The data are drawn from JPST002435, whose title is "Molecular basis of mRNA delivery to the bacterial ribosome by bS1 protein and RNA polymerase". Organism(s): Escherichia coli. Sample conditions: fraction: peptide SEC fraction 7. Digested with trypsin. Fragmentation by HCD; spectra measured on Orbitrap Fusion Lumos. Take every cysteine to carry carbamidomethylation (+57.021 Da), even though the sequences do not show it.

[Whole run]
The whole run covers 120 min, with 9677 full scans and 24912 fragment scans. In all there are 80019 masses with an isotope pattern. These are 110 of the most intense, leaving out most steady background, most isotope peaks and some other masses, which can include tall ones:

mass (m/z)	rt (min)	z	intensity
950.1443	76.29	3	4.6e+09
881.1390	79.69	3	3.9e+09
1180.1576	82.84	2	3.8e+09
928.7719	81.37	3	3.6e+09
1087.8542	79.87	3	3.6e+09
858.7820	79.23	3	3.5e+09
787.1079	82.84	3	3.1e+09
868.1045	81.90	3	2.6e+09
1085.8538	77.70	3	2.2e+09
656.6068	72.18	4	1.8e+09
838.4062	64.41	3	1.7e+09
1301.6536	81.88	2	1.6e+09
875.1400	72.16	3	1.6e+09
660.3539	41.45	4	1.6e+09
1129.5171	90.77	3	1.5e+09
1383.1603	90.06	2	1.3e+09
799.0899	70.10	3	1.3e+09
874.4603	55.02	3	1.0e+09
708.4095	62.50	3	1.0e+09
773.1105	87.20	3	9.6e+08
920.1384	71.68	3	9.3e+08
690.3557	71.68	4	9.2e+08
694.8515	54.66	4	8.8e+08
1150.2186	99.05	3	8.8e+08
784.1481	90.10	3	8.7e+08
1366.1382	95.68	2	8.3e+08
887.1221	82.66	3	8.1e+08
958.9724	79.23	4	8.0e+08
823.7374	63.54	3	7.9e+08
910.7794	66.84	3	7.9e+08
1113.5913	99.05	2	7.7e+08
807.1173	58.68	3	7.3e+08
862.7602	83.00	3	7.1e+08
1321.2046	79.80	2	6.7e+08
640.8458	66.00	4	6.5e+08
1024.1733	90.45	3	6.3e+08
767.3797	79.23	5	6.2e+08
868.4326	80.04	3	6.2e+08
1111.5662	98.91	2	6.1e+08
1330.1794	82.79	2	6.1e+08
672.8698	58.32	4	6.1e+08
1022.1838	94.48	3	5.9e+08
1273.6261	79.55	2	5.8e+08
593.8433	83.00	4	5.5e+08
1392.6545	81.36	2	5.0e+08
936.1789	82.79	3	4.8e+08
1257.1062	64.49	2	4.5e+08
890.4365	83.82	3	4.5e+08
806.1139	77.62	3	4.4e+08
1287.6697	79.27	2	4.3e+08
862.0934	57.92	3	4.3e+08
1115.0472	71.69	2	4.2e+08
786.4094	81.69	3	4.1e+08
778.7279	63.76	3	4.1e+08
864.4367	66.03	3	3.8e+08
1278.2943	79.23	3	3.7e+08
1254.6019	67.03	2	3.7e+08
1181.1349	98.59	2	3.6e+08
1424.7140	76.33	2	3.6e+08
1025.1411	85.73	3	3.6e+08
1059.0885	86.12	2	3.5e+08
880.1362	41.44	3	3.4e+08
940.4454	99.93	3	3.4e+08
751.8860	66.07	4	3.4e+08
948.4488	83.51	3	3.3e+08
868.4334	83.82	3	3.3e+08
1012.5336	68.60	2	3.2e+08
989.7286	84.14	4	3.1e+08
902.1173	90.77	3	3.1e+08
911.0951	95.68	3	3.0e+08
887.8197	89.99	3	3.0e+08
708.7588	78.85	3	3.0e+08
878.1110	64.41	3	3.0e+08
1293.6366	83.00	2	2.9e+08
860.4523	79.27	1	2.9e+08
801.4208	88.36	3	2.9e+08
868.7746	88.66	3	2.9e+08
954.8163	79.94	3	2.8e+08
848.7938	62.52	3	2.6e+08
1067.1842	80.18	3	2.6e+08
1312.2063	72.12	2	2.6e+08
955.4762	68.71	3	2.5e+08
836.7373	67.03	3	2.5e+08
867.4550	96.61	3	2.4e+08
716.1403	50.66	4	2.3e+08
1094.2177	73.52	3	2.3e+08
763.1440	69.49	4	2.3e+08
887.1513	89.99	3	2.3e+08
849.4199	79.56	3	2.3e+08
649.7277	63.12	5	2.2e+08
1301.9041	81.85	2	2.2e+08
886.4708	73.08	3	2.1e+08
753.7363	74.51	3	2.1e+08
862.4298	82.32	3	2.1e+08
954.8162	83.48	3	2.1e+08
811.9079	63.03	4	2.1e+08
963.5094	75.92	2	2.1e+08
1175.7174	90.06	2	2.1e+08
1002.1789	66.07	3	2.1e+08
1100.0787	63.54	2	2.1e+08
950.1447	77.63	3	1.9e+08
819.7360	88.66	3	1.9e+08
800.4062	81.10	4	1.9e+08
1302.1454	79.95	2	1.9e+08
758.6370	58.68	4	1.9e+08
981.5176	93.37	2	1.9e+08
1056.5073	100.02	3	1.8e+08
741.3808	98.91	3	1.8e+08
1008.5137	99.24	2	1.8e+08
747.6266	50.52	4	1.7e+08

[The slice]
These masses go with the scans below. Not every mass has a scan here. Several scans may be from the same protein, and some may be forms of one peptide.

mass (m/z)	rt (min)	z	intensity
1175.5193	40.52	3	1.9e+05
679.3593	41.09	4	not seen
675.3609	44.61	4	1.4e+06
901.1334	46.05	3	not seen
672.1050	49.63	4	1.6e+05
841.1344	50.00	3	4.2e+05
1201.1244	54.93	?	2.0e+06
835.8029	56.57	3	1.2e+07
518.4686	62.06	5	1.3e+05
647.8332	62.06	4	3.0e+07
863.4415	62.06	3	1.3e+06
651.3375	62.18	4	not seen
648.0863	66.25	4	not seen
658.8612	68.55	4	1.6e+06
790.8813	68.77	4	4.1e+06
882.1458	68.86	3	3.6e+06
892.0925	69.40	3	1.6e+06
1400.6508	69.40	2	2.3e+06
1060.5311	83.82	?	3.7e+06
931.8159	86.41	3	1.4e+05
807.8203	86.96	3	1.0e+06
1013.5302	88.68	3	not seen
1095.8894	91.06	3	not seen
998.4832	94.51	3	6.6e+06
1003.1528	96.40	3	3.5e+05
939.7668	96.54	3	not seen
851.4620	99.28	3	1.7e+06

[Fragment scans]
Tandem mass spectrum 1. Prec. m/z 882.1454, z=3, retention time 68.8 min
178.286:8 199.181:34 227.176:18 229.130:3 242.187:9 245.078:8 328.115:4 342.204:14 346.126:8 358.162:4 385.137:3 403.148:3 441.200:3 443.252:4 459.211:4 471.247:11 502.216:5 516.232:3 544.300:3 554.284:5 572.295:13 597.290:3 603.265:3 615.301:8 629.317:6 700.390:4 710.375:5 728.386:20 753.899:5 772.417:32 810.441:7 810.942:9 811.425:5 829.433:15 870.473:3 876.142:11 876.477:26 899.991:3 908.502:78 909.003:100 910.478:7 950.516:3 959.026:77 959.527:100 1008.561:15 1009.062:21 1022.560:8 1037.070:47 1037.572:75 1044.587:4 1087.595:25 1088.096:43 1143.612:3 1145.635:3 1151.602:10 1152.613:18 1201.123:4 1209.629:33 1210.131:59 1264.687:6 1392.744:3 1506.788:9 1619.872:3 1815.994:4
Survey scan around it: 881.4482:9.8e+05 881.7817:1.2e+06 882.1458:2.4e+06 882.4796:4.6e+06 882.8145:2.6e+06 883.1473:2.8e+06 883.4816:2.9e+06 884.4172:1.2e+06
Match: LIDETGVTPVINQIELHPLMQQR - almost certain
From: Methylglyoxal reductase DkgA (dkgA, Q8XBT6)
Annotated peaks: a2 at 199.181; b2 at 227.176; int DE at 245.078; int DET-18 at 328.115; b3 at 342.204; int DET at 346.126; int IDE at 358.162; int DETG at 403.148; a4 at 443.252; int IDET at 459.211; b4 at 471.247; a5 at 544.300; b5-18 at 554.284; b5 at 572.295; b6 at 629.317; a7 at 700.390; b7-18 at 710.375; b7 at 728.386; y12(2+) at 753.899; y6 at 772.417; y13(2+) at 810.441; y13(2+) M+1 at 810.942; b8-18 at 811.425; b8 at 829.433; precursor-18(3+) at 876.142; precursor-17(3+) at 876.477; y15-17(2+) at 899.991; y15(2+) at 908.502; y15(2+) M+1 at 909.003; y16-17(2+) at 950.516; y16(2+) at 959.026; y16(2+) M+1 at 959.527; y17(2+) at 1008.561; y17(2+) M+1 at 1009.062; y8 at 1022.560; y18(2+) at 1037.070; y18(2+) M+1 at 1037.572; y19(2+) at 1087.595; y19(2+) M+1 at 1088.096; y20-17(2+) at 1143.612; y9 at 1151.602; y21-17(2+) at 1201.123; y21(2+) at 1209.629; y21(2+) M+1 at 1210.131; y10 at 1264.687; y11 at 1392.744; y12 at 1506.788; y13 at 1619.872; y15 at 1815.994

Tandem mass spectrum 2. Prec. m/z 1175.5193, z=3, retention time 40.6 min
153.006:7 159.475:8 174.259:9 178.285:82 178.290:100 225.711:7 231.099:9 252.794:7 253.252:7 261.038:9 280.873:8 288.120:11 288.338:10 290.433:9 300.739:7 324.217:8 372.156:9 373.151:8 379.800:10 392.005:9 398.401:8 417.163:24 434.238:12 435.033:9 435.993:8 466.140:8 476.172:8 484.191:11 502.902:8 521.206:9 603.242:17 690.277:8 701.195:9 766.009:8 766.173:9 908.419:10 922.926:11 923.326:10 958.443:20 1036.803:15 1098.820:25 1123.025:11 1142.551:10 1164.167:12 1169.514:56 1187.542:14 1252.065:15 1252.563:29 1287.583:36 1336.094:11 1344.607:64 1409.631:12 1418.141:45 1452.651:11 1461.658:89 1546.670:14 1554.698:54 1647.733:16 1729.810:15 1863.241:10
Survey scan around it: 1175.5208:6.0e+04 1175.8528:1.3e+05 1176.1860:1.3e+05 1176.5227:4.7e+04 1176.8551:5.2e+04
Match: TEGEWSFNAEETEVADSEENKNTDQHLATSR - almost certain
From: Type I restriction enzyme EcoKI methylase subunit (hsdM, P08957)
Annotated peaks: b2 at 231.099; b3 at 288.120; int GEW at 373.151; b4 at 417.163; y4 at 434.238; b5 at 603.242; b6 at 690.277; y16(2+) at 922.926; y17(2+) at 958.443; y29(3+) at 1098.820; y20(2+) at 1123.025; y10 at 1142.551; precursor-18(3+) at 1169.514; y21(2+) at 1187.542; y22(2+) at 1252.065; y22(2+) M+1 at 1252.563; y23(2+) at 1287.583; y24-17(2+) at 1336.094; y24(2+) at 1344.607; y25-17(2+) at 1409.631; y25(2+) at 1418.141; y26-18(2+) at 1452.651; y26(2+) at 1461.658; y27(2+) at 1554.698; y29(2+) at 1647.733; y15 at 1729.810

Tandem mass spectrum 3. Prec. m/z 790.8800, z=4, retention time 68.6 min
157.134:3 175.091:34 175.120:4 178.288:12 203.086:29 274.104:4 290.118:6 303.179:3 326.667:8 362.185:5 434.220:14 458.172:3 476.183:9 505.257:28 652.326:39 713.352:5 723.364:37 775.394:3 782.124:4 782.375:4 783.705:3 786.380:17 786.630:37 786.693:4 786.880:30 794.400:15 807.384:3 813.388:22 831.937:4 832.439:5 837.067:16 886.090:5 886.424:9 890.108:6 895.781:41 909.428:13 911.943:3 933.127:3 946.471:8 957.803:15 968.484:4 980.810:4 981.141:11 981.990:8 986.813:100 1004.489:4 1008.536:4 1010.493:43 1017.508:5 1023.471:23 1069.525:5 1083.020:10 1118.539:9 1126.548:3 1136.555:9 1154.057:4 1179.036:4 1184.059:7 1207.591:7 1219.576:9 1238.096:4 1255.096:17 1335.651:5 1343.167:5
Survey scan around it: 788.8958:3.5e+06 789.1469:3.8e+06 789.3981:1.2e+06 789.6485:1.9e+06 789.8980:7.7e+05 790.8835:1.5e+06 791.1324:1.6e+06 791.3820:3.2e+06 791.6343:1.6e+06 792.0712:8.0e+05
Match: MASGEPLNDDDRKPWLQALNDAAFAMQR - almost certain
From: Thermoresistant gluconokinase (gntK, P46859)
Annotated peaks: a2 at 175.091; y1 at 175.120; b2 at 203.086; int SGE at 274.104; b3 at 290.118; y2 at 303.179; y5(2+) at 326.667; y6(2+) at 362.185; y3 at 434.220; b5-18 at 458.172; b5 at 476.183; y4 at 505.257; y5 at 652.326; b19(3+) at 713.352; y6 at 723.364; precursor-18(4+) at 786.380; precursor-17(4+) at 786.630; precursor-17(4+) M+1 at 786.880; y7 at 794.400; b22(3+) at 813.388; b23(3+) at 837.067; b24(3+) at 886.090; b24(3+) M+1 at 886.424; y23(3+) at 895.781; y8 at 909.428; y25(3+) at 957.803; y26(3+) at 986.813; y17(2+) at 1008.536; y27(3+) at 1010.493; y9 at 1023.471; b19(2+) at 1069.525; y10-18 at 1118.539; b20(2+) at 1126.548; y10 at 1136.555; b21(2+) at 1184.059; y11 at 1207.591; b22(2+) at 1219.576; y21(2+) at 1238.096; b23(2+) at 1255.096; y12 at 1335.651; y23(2+) at 1343.167

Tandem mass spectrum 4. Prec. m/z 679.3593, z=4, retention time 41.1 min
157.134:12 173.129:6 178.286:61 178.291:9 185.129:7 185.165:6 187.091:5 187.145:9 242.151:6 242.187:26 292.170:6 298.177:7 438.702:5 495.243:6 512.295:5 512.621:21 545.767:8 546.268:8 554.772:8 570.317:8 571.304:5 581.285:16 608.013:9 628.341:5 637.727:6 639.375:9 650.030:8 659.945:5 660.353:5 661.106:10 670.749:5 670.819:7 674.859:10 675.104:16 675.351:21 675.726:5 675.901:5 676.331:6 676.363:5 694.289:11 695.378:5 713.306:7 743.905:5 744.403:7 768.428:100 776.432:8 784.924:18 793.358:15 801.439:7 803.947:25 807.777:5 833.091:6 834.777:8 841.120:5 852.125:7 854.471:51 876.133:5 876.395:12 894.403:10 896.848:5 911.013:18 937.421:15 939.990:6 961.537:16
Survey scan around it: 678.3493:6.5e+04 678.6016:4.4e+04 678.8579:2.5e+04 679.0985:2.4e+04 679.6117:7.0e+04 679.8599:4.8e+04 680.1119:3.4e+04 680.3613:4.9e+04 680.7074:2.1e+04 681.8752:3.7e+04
Match: M[+15.9949]FQQE[+14.0157]VTITAPNGLHTRPAAQFVK - less likely
From: Phosphocarrier protein HPr (ptsH, P0AA06), if the peptide is right
Annotated peaks: y14(3+) at 512.621; precursor-18(4+) at 674.859; precursor-17(4+) at 675.104; precursor-17(4+) M+1 at 675.351; b5 at 694.289; y14(2+) at 768.428; b6 at 793.358; y15(2+) at 803.947; y16(2+) at 854.471; b7-18 at 876.395; b7 at 894.403; y17(2+) at 911.013; y18(2+) at 961.537

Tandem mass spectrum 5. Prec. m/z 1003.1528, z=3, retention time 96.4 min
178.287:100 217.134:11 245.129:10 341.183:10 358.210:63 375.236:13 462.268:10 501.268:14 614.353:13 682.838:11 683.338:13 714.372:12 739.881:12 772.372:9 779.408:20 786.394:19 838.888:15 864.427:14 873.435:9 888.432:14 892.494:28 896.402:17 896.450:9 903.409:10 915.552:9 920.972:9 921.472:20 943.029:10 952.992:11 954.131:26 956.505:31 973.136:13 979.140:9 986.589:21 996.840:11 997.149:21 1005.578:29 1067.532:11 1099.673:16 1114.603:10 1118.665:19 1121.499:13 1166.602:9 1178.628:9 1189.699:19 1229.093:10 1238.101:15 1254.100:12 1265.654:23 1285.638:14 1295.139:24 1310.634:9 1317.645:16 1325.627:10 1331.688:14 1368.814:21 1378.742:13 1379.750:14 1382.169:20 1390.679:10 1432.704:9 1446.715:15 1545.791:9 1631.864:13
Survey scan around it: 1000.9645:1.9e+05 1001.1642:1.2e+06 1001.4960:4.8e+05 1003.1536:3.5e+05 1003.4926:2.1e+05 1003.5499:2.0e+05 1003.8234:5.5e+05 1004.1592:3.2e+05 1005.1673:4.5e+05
Match: none found

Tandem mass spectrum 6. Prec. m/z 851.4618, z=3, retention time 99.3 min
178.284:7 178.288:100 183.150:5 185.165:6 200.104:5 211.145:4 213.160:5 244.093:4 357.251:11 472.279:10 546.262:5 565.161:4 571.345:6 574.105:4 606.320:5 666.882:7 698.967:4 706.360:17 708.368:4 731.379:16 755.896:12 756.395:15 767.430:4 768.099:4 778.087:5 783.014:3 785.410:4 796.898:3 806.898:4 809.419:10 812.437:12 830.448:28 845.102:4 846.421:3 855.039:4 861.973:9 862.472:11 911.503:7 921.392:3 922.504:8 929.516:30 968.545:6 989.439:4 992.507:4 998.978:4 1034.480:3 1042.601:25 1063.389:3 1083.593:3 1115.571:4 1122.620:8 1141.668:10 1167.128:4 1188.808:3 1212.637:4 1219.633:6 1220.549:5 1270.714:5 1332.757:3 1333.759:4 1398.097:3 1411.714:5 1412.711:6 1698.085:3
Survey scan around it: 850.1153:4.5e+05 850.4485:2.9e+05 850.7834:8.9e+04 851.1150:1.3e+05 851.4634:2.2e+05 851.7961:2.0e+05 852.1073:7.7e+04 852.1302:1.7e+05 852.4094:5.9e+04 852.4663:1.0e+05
Match: IVNAENTLLNEAEVLVVCVDPLK - almost certain
From: Acyl-CoA thioester hydrolase YbgC (ybgC, P0A8Z5)
Annotated peaks: a2 at 185.165; b2 at 213.160; y3 at 357.251; y4 at 472.279; y5 at 571.345; y6 at 731.379; y7-18 at 812.437; y7 at 830.448; y8-18 at 911.503; y8 at 929.516; b9 at 968.545; y9 at 1042.601; y10 at 1141.668; y11 at 1270.714; b13 at 1411.714; b13 M+1 at 1412.711

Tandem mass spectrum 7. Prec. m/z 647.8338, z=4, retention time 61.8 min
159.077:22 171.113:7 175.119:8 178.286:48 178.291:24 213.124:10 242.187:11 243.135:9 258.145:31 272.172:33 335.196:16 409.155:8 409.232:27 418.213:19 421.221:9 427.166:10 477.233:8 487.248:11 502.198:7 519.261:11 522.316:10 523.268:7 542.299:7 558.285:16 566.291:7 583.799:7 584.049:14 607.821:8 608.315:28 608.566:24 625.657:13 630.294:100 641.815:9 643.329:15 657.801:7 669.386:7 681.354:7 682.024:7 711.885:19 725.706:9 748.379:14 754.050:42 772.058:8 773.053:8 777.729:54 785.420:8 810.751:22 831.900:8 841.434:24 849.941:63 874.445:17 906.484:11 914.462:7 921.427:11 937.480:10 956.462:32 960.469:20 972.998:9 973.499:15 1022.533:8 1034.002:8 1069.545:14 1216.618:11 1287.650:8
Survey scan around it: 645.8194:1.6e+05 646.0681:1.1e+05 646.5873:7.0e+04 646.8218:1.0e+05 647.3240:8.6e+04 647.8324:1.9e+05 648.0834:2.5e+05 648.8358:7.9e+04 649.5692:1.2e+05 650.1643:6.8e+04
Match: SAVASEVAHQLHAAFLDGDFLHPR - almost certain
From: Thermoresistant gluconokinase (gntK, P46859)
Annotated peaks: b2 at 159.077; int AV at 171.113; y1 at 175.119; b3 at 258.145; y2 at 272.172; y5(2+) at 335.196; y3 at 409.232; y7(2+) at 421.221; y4 at 522.316; y22(4+) at 608.315; y22(4+) M+1 at 608.566; precursor-18(4+) at 643.329; y5 at 669.386; y18(3+) at 682.024; y13(2+) at 748.379; y20(3+) at 754.050; b22(3+) at 773.053; y21(3+) at 777.729; y22(3+) at 810.751; y7 at 841.434; b17(2+) at 874.445; y16(2+) at 937.480; y8 at 956.462; b19(2+) at 960.469; y17(2+) at 972.998; y17(2+) M+1 at 973.499; y18(2+) at 1022.533; b20(2+) at 1034.002; y9 at 1069.545; y10 at 1216.618; y11 at 1287.650

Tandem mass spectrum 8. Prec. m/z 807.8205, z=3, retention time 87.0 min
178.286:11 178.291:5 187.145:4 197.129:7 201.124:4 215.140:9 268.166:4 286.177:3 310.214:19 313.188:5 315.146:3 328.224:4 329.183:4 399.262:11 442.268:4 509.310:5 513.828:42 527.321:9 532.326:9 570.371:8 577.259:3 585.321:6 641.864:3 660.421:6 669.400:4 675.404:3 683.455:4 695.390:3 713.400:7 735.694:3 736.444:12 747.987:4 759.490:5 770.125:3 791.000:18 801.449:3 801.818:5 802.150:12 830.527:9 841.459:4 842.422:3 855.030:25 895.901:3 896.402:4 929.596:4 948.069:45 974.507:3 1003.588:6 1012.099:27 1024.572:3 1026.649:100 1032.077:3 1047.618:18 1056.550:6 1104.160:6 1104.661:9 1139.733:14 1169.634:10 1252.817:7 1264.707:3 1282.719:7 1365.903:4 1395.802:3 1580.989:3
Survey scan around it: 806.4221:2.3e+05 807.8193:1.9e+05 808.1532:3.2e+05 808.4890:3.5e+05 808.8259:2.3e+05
Match: LTLAQWQSQLLIPVAVKPLFR - almost certain
From: Tat proofreading chaperone DmsD (dmsD, P69854)
Annotated peaks: a2 at 187.145; b2-18 at 197.129; b2 at 215.140; int PVA at 268.166; int TLA at 286.177; b3-18 at 310.214; int LAQ at 313.188; int QW at 315.146; b3 at 328.224; int SQL at 329.183; b4 at 399.262; int SQLL at 442.268; b5-18 at 509.310; y9(2+) at 513.828; b5 at 527.321; y4 at 532.326; y10(2+) at 570.371; y5 at 660.421; y12(2+) at 683.455; b6-18 at 695.390; b6 at 713.400; y19(3+) at 736.444; y6 at 759.490; y20(3+) at 770.125; y14(2+) at 791.000; precursor-18(3+) at 801.818; precursor-17(3+) at 802.150; y7 at 830.527; b7 at 841.459; y15(2+) at 855.030; y8 at 929.596; y16(2+) at 948.069; y17-17(2+) at 1003.588; y17(2+) at 1012.099; y9 at 1026.649; y18(2+) at 1047.618; b9 at 1056.550; y19(2+) at 1104.160; y19(2+) M+1 at 1104.661; y10 at 1139.733; b10 at 1169.634; y11 at 1252.817; b11-18 at 1264.707; b11 at 1282.719; y12 at 1365.903; b12 at 1395.802; y14 at 1580.989

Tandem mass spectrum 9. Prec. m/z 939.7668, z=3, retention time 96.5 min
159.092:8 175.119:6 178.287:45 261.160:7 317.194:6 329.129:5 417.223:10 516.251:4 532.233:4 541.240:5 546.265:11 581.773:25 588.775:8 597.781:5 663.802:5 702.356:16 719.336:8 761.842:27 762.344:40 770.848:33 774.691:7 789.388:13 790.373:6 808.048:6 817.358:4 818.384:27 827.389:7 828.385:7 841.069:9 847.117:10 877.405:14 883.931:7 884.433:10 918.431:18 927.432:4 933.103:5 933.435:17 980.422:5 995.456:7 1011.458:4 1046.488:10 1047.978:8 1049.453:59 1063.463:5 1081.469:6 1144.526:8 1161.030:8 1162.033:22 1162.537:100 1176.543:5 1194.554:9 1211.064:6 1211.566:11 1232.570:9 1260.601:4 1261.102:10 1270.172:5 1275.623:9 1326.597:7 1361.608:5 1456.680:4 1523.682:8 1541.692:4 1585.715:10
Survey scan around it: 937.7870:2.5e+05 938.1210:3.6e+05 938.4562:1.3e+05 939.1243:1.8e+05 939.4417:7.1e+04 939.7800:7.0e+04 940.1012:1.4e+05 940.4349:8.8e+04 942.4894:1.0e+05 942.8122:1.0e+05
Match: LFMMFASPADMTLEWQESGVEGANR - highly likely
From: Leucine--tRNA ligase (leuS, Q8XBN8)
Annotated peaks: imm(W) at 159.092; y1 at 175.119; b2 at 261.160; y4 at 417.223; y5 at 546.265; y7 at 702.356; y8 at 789.388; b7 at 828.385; y9 at 918.431; y18(2+) at 995.456; y10 at 1046.488; y11 at 1232.570; y12 at 1361.608; b13 at 1456.680; b14 at 1585.715

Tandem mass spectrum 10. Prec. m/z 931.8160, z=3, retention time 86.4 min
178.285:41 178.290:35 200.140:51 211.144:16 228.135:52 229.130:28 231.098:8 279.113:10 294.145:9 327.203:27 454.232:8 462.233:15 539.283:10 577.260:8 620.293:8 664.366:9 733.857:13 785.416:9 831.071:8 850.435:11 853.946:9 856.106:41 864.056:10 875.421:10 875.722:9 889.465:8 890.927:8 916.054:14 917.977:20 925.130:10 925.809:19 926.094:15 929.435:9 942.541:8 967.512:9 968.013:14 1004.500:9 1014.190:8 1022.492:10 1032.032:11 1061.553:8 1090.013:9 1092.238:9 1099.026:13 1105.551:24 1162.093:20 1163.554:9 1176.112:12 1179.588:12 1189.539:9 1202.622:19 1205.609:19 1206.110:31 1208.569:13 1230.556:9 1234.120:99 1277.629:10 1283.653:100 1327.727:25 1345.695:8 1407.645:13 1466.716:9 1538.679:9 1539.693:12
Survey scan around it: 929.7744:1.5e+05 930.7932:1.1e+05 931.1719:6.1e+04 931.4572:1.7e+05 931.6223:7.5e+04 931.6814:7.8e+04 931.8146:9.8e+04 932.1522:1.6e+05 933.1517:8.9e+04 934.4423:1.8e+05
Match: NIVGSLM[+15.9949]EVGAHNQPESWIAELLAAK - highly likely
From: tRNA pseudouridine synthase A (truA, P07649)
Annotated peaks: a2 at 200.140; b2 at 228.135; b3 at 327.203; b5-17 at 454.232; y12(2+) at 664.366; b14(2+) at 733.857; y14(2+) at 785.416; y15(2+) at 853.946; y24(3+) at 856.106; y16(2+) at 889.465; y17(2+) at 917.977; precursor-18(3+) at 925.809; y18(2+) at 967.512; y18(2+) M+1 at 968.013; y19(2+) at 1032.032; y20(2+) at 1105.551; y21(2+) at 1162.093; y22(2+) at 1205.609; y22(2+) M+1 at 1206.110; y23(2+) at 1234.120; y24(2+) at 1283.653; y12 at 1327.727; b14 at 1466.716

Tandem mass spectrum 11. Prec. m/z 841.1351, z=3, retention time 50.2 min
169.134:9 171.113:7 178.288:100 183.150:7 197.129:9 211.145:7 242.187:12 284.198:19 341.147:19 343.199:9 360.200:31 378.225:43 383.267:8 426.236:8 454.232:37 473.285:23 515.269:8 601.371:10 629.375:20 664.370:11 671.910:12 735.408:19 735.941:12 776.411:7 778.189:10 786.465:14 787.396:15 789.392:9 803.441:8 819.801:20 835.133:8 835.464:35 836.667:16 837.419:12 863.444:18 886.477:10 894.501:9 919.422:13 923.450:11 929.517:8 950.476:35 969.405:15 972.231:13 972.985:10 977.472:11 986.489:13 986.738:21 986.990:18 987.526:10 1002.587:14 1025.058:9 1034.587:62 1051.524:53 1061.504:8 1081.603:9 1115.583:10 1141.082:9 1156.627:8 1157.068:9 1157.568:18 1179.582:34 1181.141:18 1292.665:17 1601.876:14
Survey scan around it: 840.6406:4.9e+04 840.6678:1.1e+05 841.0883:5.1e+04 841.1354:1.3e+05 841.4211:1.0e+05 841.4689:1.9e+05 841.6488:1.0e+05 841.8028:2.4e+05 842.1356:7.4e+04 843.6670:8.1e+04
Match: LPDQPLAGKPVLIQTSSM[+15.9949]GVIGGAR - almost certain
From: Quinone reductase (chrR, P0AGE7)
Annotated peaks: int PV-28 at 169.134; int IG at 171.113; a2 at 183.150; int PV at 197.129; b2 at 211.145; int PDQ at 341.147; int IQT at 343.199; y4 at 360.200; a4 at 426.236; b4 at 454.232; y5 at 473.285; y7 at 629.375; b6 at 664.370; b13(2+) at 671.910; b7 at 735.408; b14(2+) at 735.941; y8 at 776.411; b15(2+) at 786.465; y24(3+) at 803.441; precursor-64(3+) at 819.801; precursor-18(3+) at 835.133; precursor-17(3+) at 835.464; y9 at 863.444; y10-64 at 886.477; y19(2+) at 929.517; y10 at 950.476; y11-64 at 987.526; y21-64(2+) at 1002.587; b20(2+) at 1025.058; y21(2+) at 1034.587; y11 at 1051.524; b21(2+) at 1081.603; y12-64 at 1115.583; y12 at 1179.582; y13 at 1292.665; y16 at 1601.876

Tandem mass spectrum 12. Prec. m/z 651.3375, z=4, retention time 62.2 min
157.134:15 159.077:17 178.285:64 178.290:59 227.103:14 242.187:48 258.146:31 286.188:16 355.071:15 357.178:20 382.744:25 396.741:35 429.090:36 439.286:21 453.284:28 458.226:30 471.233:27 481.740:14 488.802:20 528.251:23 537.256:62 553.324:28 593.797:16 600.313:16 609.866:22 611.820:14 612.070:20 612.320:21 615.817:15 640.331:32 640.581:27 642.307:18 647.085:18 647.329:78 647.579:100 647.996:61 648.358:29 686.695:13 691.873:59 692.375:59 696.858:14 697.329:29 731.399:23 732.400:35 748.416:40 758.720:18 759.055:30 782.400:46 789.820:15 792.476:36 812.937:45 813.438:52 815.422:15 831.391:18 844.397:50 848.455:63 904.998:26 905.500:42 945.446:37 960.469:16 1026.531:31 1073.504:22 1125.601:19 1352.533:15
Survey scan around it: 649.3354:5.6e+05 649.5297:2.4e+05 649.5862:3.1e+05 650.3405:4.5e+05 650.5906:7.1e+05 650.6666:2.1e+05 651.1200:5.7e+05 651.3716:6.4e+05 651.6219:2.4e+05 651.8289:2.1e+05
Match: SAVASEVAHQLHAAFLDGDFLHPR[+14.0157] - less likely
From: Thermoresistant gluconokinase (gntK, P46859), if the peptide is right
Annotated peaks: b2 at 159.077; b3 at 258.146; y2 at 286.188; b10-18(2+) at 481.740; y22(4+) at 611.820; y22(4+) M+1 at 612.070; y22(4+) M+2 at 612.320; b12(2+) at 615.817; precursor-17(4+) at 647.085; y18(3+) at 686.695; y20(3+) at 758.720; y20(3+) M+1 at 759.055; y21(3+) at 782.400; y22(3+) at 815.422; b19(2+) at 960.469

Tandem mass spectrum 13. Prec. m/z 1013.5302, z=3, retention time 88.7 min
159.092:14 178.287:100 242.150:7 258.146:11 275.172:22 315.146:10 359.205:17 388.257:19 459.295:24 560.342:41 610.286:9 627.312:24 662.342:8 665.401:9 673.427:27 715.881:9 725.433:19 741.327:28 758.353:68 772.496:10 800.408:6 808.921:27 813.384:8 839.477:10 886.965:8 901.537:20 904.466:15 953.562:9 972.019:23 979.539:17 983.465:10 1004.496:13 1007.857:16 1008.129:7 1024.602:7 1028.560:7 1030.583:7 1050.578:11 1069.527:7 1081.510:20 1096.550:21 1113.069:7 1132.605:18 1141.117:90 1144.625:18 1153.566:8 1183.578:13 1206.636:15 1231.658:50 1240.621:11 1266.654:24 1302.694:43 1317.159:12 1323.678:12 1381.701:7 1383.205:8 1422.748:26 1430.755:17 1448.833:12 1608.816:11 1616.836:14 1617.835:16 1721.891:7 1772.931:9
Match: LQDGNVMPQLGLGVWQASNEEVITAIQK - almost certain
From: Methylglyoxal reductase DkgA (dkgA, Q8XBT6)
Annotated peaks: imm(W) at 159.092; b2 at 242.150; y2-17 at 258.146; y2 at 275.172; int WQ at 315.146; y3 at 388.257; y4 at 459.295; y5 at 560.342; b6-17 at 610.286; b6 at 627.312; y6 at 673.427; y13(2+) at 715.881; b7-17 at 741.327; b7 at 758.353; y7 at 772.496; y14-17(2+) at 800.408; y14(2+) at 808.921; y16(2+) at 886.965; y8 at 901.537; y18(2+) at 972.019; b9 at 983.465; precursor-17(3+) at 1007.857; y19(2+) at 1028.560; y9 at 1030.583; b10 at 1096.550; y21-17(2+) at 1132.605; y21(2+) at 1141.117; y10 at 1144.625; b11 at 1153.566; y22(2+) at 1206.636; y11 at 1231.658; b12 at 1266.654; y12 at 1302.694; b13 at 1323.678; b14 at 1422.748; y13 at 1430.755; b15 at 1608.816; y14 at 1616.836; y14 M+1 at 1617.835; y16 at 1772.931

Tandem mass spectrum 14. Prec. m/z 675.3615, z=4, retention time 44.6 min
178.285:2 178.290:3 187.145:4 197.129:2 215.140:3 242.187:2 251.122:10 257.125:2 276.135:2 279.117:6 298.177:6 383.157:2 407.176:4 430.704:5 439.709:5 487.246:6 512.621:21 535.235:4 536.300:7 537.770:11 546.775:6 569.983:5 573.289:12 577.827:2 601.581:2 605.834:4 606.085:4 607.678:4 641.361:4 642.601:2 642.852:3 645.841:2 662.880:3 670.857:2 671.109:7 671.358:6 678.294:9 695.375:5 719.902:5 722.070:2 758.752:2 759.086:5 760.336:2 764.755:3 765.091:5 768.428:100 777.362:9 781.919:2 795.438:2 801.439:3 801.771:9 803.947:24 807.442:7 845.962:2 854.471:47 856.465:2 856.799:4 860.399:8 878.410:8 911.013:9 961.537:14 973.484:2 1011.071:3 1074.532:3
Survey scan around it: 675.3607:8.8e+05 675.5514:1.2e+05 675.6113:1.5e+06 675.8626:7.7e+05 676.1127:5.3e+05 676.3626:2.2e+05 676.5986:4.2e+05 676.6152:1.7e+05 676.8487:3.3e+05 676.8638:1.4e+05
Match: MFQQE[+14.0157]VTITAPNGLHTRPAAQFVK - highly likely
From: Phosphocarrier protein HPr (ptsH, P0AA06)
Annotated peaks: int TI-28 at 187.145; y3(2+) at 197.129; int TI at 215.140; a2 at 251.122; int QQ at 257.125; int FQ at 276.135; b2 at 279.117; b3 at 407.176; y14(3+) at 512.621; b4 at 535.235; y15(3+) at 536.300; y16(3+) at 569.983; y10(2+) at 577.827; y22(4+) at 605.834; y22(4+) M+1 at 606.085; y17(3+) at 607.678; y18(3+) at 641.361; y23(4+) at 642.601; y23(4+) M+1 at 642.852; y12(2+) at 662.880; precursor-18(4+) at 670.857; precursor-17(4+) at 671.109; precursor-17(4+) M+1 at 671.358; b5 at 678.294; y13(2+) at 719.902; y20(3+) at 722.070; b6-17 at 760.336; y21(3+) at 764.755; y21(3+) M+1 at 765.091; y14(2+) at 768.428; b6 at 777.362; y15-17(2+) at 795.438; y15(2+) at 803.947; y22(3+) at 807.442; y16-17(2+) at 845.962; y16(2+) at 854.471; y23(3+) at 856.465; y23(3+) M+1 at 856.799; b7-18 at 860.399; b7 at 878.410; y17(2+) at 911.013; y18(2+) at 961.537; b8-18 at 973.484; y19(2+) at 1011.071; b9-18 at 1074.532

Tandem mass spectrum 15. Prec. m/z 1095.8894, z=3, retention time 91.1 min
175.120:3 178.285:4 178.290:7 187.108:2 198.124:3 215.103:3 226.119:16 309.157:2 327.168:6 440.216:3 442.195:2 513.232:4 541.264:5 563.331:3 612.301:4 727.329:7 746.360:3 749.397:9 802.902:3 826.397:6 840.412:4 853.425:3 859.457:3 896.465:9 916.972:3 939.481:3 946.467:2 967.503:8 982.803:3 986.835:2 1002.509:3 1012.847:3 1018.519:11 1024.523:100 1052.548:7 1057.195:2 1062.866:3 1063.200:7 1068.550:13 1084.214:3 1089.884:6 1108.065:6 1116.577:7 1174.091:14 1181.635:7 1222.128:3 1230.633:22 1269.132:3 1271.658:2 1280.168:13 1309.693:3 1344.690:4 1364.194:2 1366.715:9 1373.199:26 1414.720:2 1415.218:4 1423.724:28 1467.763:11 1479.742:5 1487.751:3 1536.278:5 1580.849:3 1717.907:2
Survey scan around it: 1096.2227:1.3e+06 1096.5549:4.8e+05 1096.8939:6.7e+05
Match: VDPQTGEVIDQGTLDHLTGQLTAFGEFIQR - almost certain
From: Quinone reductase (chrR, P0AGE7)
Annotated peaks: y1 at 175.120; a2 at 187.108; int PQ-28 at 198.124; b2 at 215.103; int PQ at 226.119; int PQT-18 at 309.157; int PQT at 327.168; b4 at 440.216; int DPQT at 442.195; int PQTGE at 513.232; b5 at 541.264; y4 at 563.331; int PQTGEV at 612.301; b7 at 727.329; y6 at 749.397; b8 at 826.397; y15(2+) at 859.457; y7 at 896.465; y16(2+) at 916.972; b9 at 939.481; y8 at 967.503; y28(3+) at 1024.523; y19(2+) at 1052.548; y29(3+) at 1062.866; y29(3+) M+1 at 1063.200; y9 at 1068.550; precursor-18(3+) at 1089.884; y20-17(2+) at 1108.065; y20(2+) at 1116.577; y21(2+) at 1174.091; y10 at 1181.635; y22-17(2+) at 1222.128; y22(2+) at 1230.633; b24(2+) at 1269.132; y23-17(2+) at 1271.658; y23(2+) at 1280.168; y11 at 1309.693; y24(2+) at 1344.690; y25-18(2+) at 1364.194; y12 at 1366.715; y25(2+) at 1373.199; y26-18(2+) at 1414.720; y26-17(2+) at 1415.218; y26(2+) at 1423.724; y13 at 1467.763; y27(2+) at 1487.751; y28(2+) at 1536.278; y14 at 1580.849; y15 at 1717.907

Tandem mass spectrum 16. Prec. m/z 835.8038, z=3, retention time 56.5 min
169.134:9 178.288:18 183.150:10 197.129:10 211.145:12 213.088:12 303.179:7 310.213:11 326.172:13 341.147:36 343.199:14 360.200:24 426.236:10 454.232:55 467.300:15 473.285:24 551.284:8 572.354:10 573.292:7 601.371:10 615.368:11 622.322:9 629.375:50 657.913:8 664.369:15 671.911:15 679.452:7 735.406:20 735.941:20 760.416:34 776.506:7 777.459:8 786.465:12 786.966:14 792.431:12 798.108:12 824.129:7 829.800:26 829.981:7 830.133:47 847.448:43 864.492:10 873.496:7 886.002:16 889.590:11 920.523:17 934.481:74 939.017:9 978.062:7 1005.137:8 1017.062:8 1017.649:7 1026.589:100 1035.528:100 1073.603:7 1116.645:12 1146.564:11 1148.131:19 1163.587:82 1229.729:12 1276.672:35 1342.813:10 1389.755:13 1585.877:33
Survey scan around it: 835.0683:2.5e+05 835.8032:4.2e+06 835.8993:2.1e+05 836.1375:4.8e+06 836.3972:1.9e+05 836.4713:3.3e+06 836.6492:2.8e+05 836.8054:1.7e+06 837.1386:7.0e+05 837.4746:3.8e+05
Compared with scan 11, this peptide measures about 15.99 Da lighter. Recurring here: that scan's b6, b7, b13(2+), b14(2+), b15(2+), y4, y5 and y7. Moved by the same mass, divided by the ion's charge: scan 11's b20(2+) to 1017.062, b21(2+) to 1073.603, y8 to 760.416, y9 to 847.448, y10 to 934.481.
Match: LPDQPLAGKPVLIQTSSMGVIGGAR - highly likely; else PLDQPLAGKPVLIQTSSMGVIGGAR - less likely
From: Quinone reductase (chrR, P0AGE7)
Annotated peaks (best match): int PV-28 at 169.134; a2 at 183.150; int PV at 197.129; b2 at 211.145; int PD at 213.088; y3 at 303.179; int PVL at 310.213; b3 at 326.172; int PDQ at 341.147; int IQT at 343.199; y4 at 360.200; a4 at 426.236; b4 at 454.232; int PLAGK at 467.300; y5 at 473.285; b5 at 551.284; y6 at 572.354; y12-18(2+) at 573.292; b12(2+) at 615.368; int PDQPLA at 622.322; y7 at 629.375; b6 at 664.369; b13(2+) at 671.911; b7 at 735.406; b14(2+) at 735.941; y8 at 760.416; b15-18(2+) at 777.459; b15(2+) at 786.465; b15(2+) M+1 at 786.966; b8 at 792.431; y24(3+) at 798.108; precursor-18(3+) at 829.800; b16(2+) at 829.981; precursor-17(3+) at 830.133; y9 at 847.448; b17-18(2+) at 864.492; b17(2+) at 873.496; y18(2+) at 886.002; b9 at 920.523; y10 at 934.481; b18(2+) at 939.017; y20(2+) at 978.062; b20(2+) at 1017.062; y21(2+) at 1026.589; y11 at 1035.528; b21(2+) at 1073.603; b11 at 1116.645; y12-17 at 1146.564; y23(2+) at 1148.131; y12 at 1163.587; b12 at 1229.729; y13 at 1276.672; b13 at 1342.813; y14 at 1389.755; y16 at 1585.877

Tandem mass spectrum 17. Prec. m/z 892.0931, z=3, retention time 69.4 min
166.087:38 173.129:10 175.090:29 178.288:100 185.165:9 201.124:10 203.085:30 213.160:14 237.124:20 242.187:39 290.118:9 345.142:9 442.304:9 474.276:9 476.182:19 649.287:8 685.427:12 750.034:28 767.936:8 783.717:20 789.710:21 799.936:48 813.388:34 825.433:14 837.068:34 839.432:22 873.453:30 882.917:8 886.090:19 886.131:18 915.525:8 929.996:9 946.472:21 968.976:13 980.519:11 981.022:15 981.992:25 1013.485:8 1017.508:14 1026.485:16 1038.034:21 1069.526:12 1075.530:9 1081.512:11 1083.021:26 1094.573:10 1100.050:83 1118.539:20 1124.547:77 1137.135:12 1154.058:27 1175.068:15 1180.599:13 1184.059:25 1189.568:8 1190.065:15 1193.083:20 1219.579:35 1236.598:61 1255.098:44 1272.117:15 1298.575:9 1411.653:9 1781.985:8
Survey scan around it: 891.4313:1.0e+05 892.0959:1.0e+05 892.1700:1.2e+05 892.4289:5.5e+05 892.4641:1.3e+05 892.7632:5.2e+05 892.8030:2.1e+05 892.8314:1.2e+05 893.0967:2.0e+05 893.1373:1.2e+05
Against scan 3, the neutral mass is about 486.23 Da lighter. Shared peaks include scan 3's b2, b3, b5, b19(2+), b21(2+), b22(2+) and b23(2+). Shifted by that mass, divided by the ion's charge: scan 3's y5 to 166.087 (y1 here), y6 to 237.124 (y2 here), y23(2+) to 1100.050 (y19(2+) here).
Match: MASGEPLNDDDRKPWLQALNDAAF - highly likely
From: Thermoresistant gluconokinase (gntK, P46859)
Annotated peaks: y1 at 166.087; a2 at 175.090; b2 at 203.085; y2 at 237.124; b3 at 290.118; int ASGE at 345.142; b5 at 476.182; precursor-18(3+) at 886.090; b19(2+) at 1069.526; y19(2+) at 1100.050; b21(2+) at 1184.059; y21(2+) at 1193.083; b22(2+) at 1219.579; y22(2+) at 1236.598; b23(2+) at 1255.098; y23(2+) at 1272.117

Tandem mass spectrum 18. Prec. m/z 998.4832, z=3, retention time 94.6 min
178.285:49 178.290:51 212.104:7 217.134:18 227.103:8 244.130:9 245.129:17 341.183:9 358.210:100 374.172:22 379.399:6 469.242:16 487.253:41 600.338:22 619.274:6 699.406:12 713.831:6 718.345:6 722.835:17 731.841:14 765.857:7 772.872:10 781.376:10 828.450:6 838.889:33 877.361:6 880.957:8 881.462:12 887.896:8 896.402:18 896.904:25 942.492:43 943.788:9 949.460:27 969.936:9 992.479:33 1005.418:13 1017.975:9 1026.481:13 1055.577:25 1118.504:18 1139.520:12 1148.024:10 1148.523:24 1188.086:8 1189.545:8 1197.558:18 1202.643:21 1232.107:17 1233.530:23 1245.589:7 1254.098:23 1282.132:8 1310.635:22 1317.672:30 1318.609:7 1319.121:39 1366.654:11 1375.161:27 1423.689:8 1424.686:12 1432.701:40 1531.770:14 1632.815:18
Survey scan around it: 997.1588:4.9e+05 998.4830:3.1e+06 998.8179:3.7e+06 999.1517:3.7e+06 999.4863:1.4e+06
Match: FPEGTSEEQIDKTVDDFINEVIEPNK - almost certain
From: Uncharacterized protein YggL (yggL, P38521)
Annotated peaks: int PN at 212.104; a2 at 217.134; int PE at 227.103; y4(2+) at 244.130; b2 at 245.129; y3-17 at 341.183; y3 at 358.210; b3 at 374.172; y4-18 at 469.242; y4 at 487.253; y5 at 600.338; b6 at 619.274; y6 at 699.406; b13-18(2+) at 722.835; b13(2+) at 731.841; b14(2+) at 781.376; y7 at 828.450; b15(2+) at 838.889; b8 at 877.361; y15(2+) at 880.957; y15(2+) M+1 at 881.462; b16-17(2+) at 887.896; b16(2+) at 896.402; b16(2+) M+1 at 896.904; y8 at 942.492; y25(3+) at 949.460; b17(2+) at 969.936; precursor-18(3+) at 992.479; b9 at 1005.418; b18-17(2+) at 1017.975; b18(2+) at 1026.481; y9 at 1055.577; b10 at 1118.504; b20(2+) at 1148.024; b20(2+) M+1 at 1148.523; y20(2+) at 1188.086; b21(2+) at 1197.558; y10 at 1202.643; b11 at 1233.530; b22-17(2+) at 1245.589; b22(2+) at 1254.098; y22(2+) at 1282.132; y23(2+) at 1310.635; y11 at 1317.672; b23(2+) at 1318.609; y24-17(2+) at 1366.654; y24(2+) at 1375.161; y25(2+) at 1423.689; y12 at 1432.701; y13 at 1531.770; y14 at 1632.815

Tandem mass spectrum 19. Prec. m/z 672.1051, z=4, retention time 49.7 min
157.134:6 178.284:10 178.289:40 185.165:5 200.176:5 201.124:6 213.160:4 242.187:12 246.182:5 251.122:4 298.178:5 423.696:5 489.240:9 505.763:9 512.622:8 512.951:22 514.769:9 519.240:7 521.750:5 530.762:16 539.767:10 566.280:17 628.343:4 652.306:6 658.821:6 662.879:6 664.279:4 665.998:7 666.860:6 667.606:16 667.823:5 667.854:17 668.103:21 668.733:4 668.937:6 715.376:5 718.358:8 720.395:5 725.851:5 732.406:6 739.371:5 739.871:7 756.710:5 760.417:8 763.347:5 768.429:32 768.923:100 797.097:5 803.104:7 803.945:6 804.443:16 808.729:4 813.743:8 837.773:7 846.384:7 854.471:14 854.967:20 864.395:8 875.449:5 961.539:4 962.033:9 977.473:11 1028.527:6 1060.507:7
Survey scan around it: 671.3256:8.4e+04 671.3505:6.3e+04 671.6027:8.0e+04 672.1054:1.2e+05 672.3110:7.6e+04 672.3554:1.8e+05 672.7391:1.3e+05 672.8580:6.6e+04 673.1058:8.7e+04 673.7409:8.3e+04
Compared with scan 14, this peptide measures about 13.03 Da lighter. Shared peaks include that scan's y12(2+). Shifted by that mass, divided by the ion's charge: that scan's y21(3+) to 760.417, y22(3+) to 803.104.
Match: MFQQEVTITAPN[+0.9840]GLHTRPAAQFVK - highly likely
From: Phosphocarrier protein HPr (ptsH, P0AA06)
Annotated peaks: int VT at 201.124; y2 at 246.182; a2 at 251.122; y14(3+) at 512.951; y12(2+) at 662.879; b5 at 664.279; precursor-18(4+) at 667.606; precursor-17(4+) at 667.854; precursor-17(4+) M+1 at 668.103; y13(2+) at 720.395; y21(3+) at 760.417; b6 at 763.347; y14(2+) at 768.923; y22(3+) at 803.104; y15(2+) at 804.443; b7-18 at 846.384; y16(2+) at 854.967; b7 at 864.395; y18(2+) at 962.033; b8 at 977.473; b9-18 at 1060.507

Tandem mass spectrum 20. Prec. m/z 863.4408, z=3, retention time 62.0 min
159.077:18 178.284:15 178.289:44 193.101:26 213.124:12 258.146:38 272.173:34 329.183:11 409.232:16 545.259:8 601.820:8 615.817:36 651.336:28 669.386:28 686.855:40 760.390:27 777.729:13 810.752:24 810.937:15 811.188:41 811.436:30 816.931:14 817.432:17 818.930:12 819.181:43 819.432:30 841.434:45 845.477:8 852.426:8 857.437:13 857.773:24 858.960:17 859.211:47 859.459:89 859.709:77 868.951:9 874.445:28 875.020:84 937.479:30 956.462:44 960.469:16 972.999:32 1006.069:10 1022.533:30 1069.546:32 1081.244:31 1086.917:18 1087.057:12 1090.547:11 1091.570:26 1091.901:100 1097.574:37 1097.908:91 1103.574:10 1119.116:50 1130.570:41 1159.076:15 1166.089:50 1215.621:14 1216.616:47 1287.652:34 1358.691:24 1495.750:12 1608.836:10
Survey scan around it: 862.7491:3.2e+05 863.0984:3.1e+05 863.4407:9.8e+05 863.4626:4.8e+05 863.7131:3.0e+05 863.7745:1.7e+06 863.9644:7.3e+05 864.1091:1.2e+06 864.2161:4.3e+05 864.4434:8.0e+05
The same neutral mass as scan 7, at another charge and at about the same time. Shared peaks include that scan's y9, y10, y11, y16(2+), y17(2+), y18(2+), y21(3+) and y22(3+).
Match: SAVASEVAHQLHAAFLDGDFLHPR - almost certain
From: Thermoresistant gluconokinase (gntK, P46859)
Annotated peaks: b2 at 159.077; b3 at 258.146; y2 at 272.173; b4 at 329.183; y3 at 409.232; b6 at 545.259; b12(2+) at 615.817; b13(2+) at 651.336; y5 at 669.386; b14(2+) at 686.855; b15(2+) at 760.390; y21(3+) at 777.729; y22(3+) at 810.752; b16(2+) at 816.931; b16(2+) M+1 at 817.432; y7 at 841.434; b9 at 852.426; precursor-18(3+) at 857.437; precursor-17(3+) at 857.773; y15(2+) at 868.951; b17(2+) at 874.445; y16(2+) at 937.479; y8 at 956.462; b19(2+) at 960.469; y17(2+) at 972.999; y18(2+) at 1022.533; y9 at 1069.546; y19(2+) at 1087.057; b21(2+) at 1090.547; y20(2+) at 1130.570; b22(2+) at 1159.076; y21(2+) at 1166.089; y22(2+) at 1215.621; y10 at 1216.616; y11 at 1287.652; y12 at 1358.691; y13 at 1495.750; y14 at 1608.836

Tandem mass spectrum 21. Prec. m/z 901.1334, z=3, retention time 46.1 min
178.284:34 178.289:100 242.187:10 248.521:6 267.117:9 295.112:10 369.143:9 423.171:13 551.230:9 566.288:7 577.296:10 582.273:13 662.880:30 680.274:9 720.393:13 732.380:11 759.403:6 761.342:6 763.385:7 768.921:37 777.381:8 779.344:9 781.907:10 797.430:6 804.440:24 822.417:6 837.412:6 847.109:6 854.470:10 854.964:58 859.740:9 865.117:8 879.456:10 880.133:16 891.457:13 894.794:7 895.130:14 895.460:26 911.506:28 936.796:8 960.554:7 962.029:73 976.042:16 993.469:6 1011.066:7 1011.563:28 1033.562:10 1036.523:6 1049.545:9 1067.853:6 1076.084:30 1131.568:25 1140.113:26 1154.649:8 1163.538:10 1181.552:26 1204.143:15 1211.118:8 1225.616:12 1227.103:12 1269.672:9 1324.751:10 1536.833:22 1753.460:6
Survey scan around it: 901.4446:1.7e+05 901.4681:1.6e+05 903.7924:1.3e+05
Compared with scan 19, the neutral mass is about 15.99 Da heavier. Shared peaks include that scan's y12(2+), y13(2+), y14(2+), y15(2+), y16(2+) and y18(2+). Moved by the same mass: that scan's b5 to 680.274, b6 to 779.344, b8 to 993.469.
Match: M[+15.9949]FQQEVTITAPN[+0.9840]GLHTRPAAQFVK - almost certain
From: Phosphocarrier protein HPr (ptsH, P0AA06)
Annotated peaks: a2 at 267.117; b2 at 295.112; b3 at 423.171; b4 at 551.230; y12(2+) at 662.880; b5 at 680.274; y13(2+) at 720.393; y14(2+) at 768.921; b6 at 779.344; y15(2+) at 804.440; y16(2+) at 854.964; precursor-18(3+) at 895.130; precursor-17(3+) at 895.460; y17(2+) at 911.506; y18(2+) at 962.029; b8 at 993.469; y19(2+) at 1011.563; y20(2+) at 1076.084; y21(2+) at 1140.113; y10 at 1154.649; y22(2+) at 1204.143; y12 at 1324.751; y14 at 1536.833

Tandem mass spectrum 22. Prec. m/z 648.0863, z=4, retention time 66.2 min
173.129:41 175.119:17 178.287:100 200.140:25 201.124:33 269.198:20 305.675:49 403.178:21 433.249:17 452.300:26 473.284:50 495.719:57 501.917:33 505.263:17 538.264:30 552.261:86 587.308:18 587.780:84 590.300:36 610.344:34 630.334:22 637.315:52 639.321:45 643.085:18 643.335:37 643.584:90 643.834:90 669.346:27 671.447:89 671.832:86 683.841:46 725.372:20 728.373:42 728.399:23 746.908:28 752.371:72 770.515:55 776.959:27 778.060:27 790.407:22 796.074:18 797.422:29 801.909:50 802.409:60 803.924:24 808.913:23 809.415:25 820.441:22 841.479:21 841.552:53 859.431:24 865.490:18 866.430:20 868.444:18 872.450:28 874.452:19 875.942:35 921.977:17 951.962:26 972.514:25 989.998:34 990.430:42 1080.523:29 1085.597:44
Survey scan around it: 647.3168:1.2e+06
Match: RLALMNCLLHDIEGNLDHGGAIR selected as M+1 - almost certain
From: Type I restriction enzyme EcoKI methylase subunit (hsdM, P08957)
Annotated peaks: y1 at 175.119; y6(2+) at 305.675; y5 at 473.284; y14(3+) at 501.917; y10(2+) at 505.263; y6 at 610.344; precursor-18(4+) at 643.335; precursor-17(4+) at 643.584; precursor-17(4+) M+1 at 643.834; b11(2+) at 669.346; y13(2+) at 683.841; y7 at 725.372; y14(2+) at 752.371; b13(2+) at 790.407; y15(2+) at 808.913; y15(2+) M+1 at 809.415; y8-18 at 820.441; b7 at 859.431; b15(2+) at 875.942; b8 at 972.514; b17(2+) at 989.998; b9 at 1085.597

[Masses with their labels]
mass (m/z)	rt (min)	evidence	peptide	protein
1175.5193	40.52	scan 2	TEGEWSFNAEETEVADSEENKNTDQHLATSR	hsdM
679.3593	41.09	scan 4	M[+15.9949]FQQE[+14.0157]VTITAPNGLHTRPAAQFVK (only a guess)	ptsH, if the peptide is right
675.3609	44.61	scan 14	MFQQE[+14.0157]VTITAPNGLHTRPAAQFVK	ptsH
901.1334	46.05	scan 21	M[+15.9949]FQQEVTITAPN[+0.9840]GLHTRPAAQFVK	ptsH
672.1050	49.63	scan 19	MFQQEVTITAPN[+0.9840]GLHTRPAAQFVK	ptsH
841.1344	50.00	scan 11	LPDQPLAGKPVLIQTSSM[+15.9949]GVIGGAR	chrR
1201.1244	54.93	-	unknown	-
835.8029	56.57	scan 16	LPDQPLAGKPVLIQTSSMGVIGGAR	chrR
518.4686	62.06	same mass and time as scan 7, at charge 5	SAVASEVAHQLHAAFLDGDFLHPR	gntK
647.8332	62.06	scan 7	SAVASEVAHQLHAAFLDGDFLHPR	gntK
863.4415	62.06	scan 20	SAVASEVAHQLHAAFLDGDFLHPR	gntK
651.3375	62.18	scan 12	SAVASEVAHQLHAAFLDGDFLHPR[+14.0157] (only a guess)	gntK, if the peptide is right
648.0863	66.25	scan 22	RLALMNCLLHDIEGNLDHGGAIR selected as M+1	hsdM
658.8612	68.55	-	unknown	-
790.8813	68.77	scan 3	MASGEPLNDDDRKPWLQALNDAAFAMQR	gntK
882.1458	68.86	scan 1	LIDETGVTPVINQIELHPLMQQR	dkgA
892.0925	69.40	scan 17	MASGEPLNDDDRKPWLQALNDAAF	gntK
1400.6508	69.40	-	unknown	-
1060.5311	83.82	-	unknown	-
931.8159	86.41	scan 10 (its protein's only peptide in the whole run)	NIVGSLM[+15.9949]EVGAHNQPESWIAELLAAK	truA (rests on one peptide)
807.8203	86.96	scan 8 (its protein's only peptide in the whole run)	LTLAQWQSQLLIPVAVKPLFR	dmsD (rests on one peptide)
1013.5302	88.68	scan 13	LQDGNVMPQLGLGVWQASNEEVITAIQK	dkgA
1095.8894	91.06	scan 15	VDPQTGEVIDQGTLDHLTGQLTAFGEFIQR	chrR
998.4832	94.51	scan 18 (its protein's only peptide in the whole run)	FPEGTSEEQIDKTVDDFINEVIEPNK	yggL (rests on one peptide)
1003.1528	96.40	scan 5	unknown	-
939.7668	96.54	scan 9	LFMMFASPADMTLEWQESGVEGANR	leuS
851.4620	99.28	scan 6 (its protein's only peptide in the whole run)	IVNAENTLLNEAEVLVVCVDPLK	ybgC (rests on one peptide)

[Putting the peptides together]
- Scans 1 and 13: 2 peptides of Methylglyoxal reductase DkgA (dkgA, Q8XBT6). These scans cover residues 9-36 and 148-170 of its 275 residues.
- Scans 2 and 22: 2 peptides of Type I restriction enzyme EcoKI methylase subunit (hsdM, P08957). These scans cover residues 223-245 and 416-446 of its 529 residues.
- Scans 3, 7, 17 and 20: 3 peptides of Thermoresistant gluconokinase (gntK, P46859). These scans cover residues 22-45 and 51-78 of its 175 residues. Scan 12 may belong here too.
- Scans 11, 15 and 16: 2 peptides of Quinone reductase (chrR, P0AGE7). These scans cover residues 101-125 and 156-185 of its 188 residues.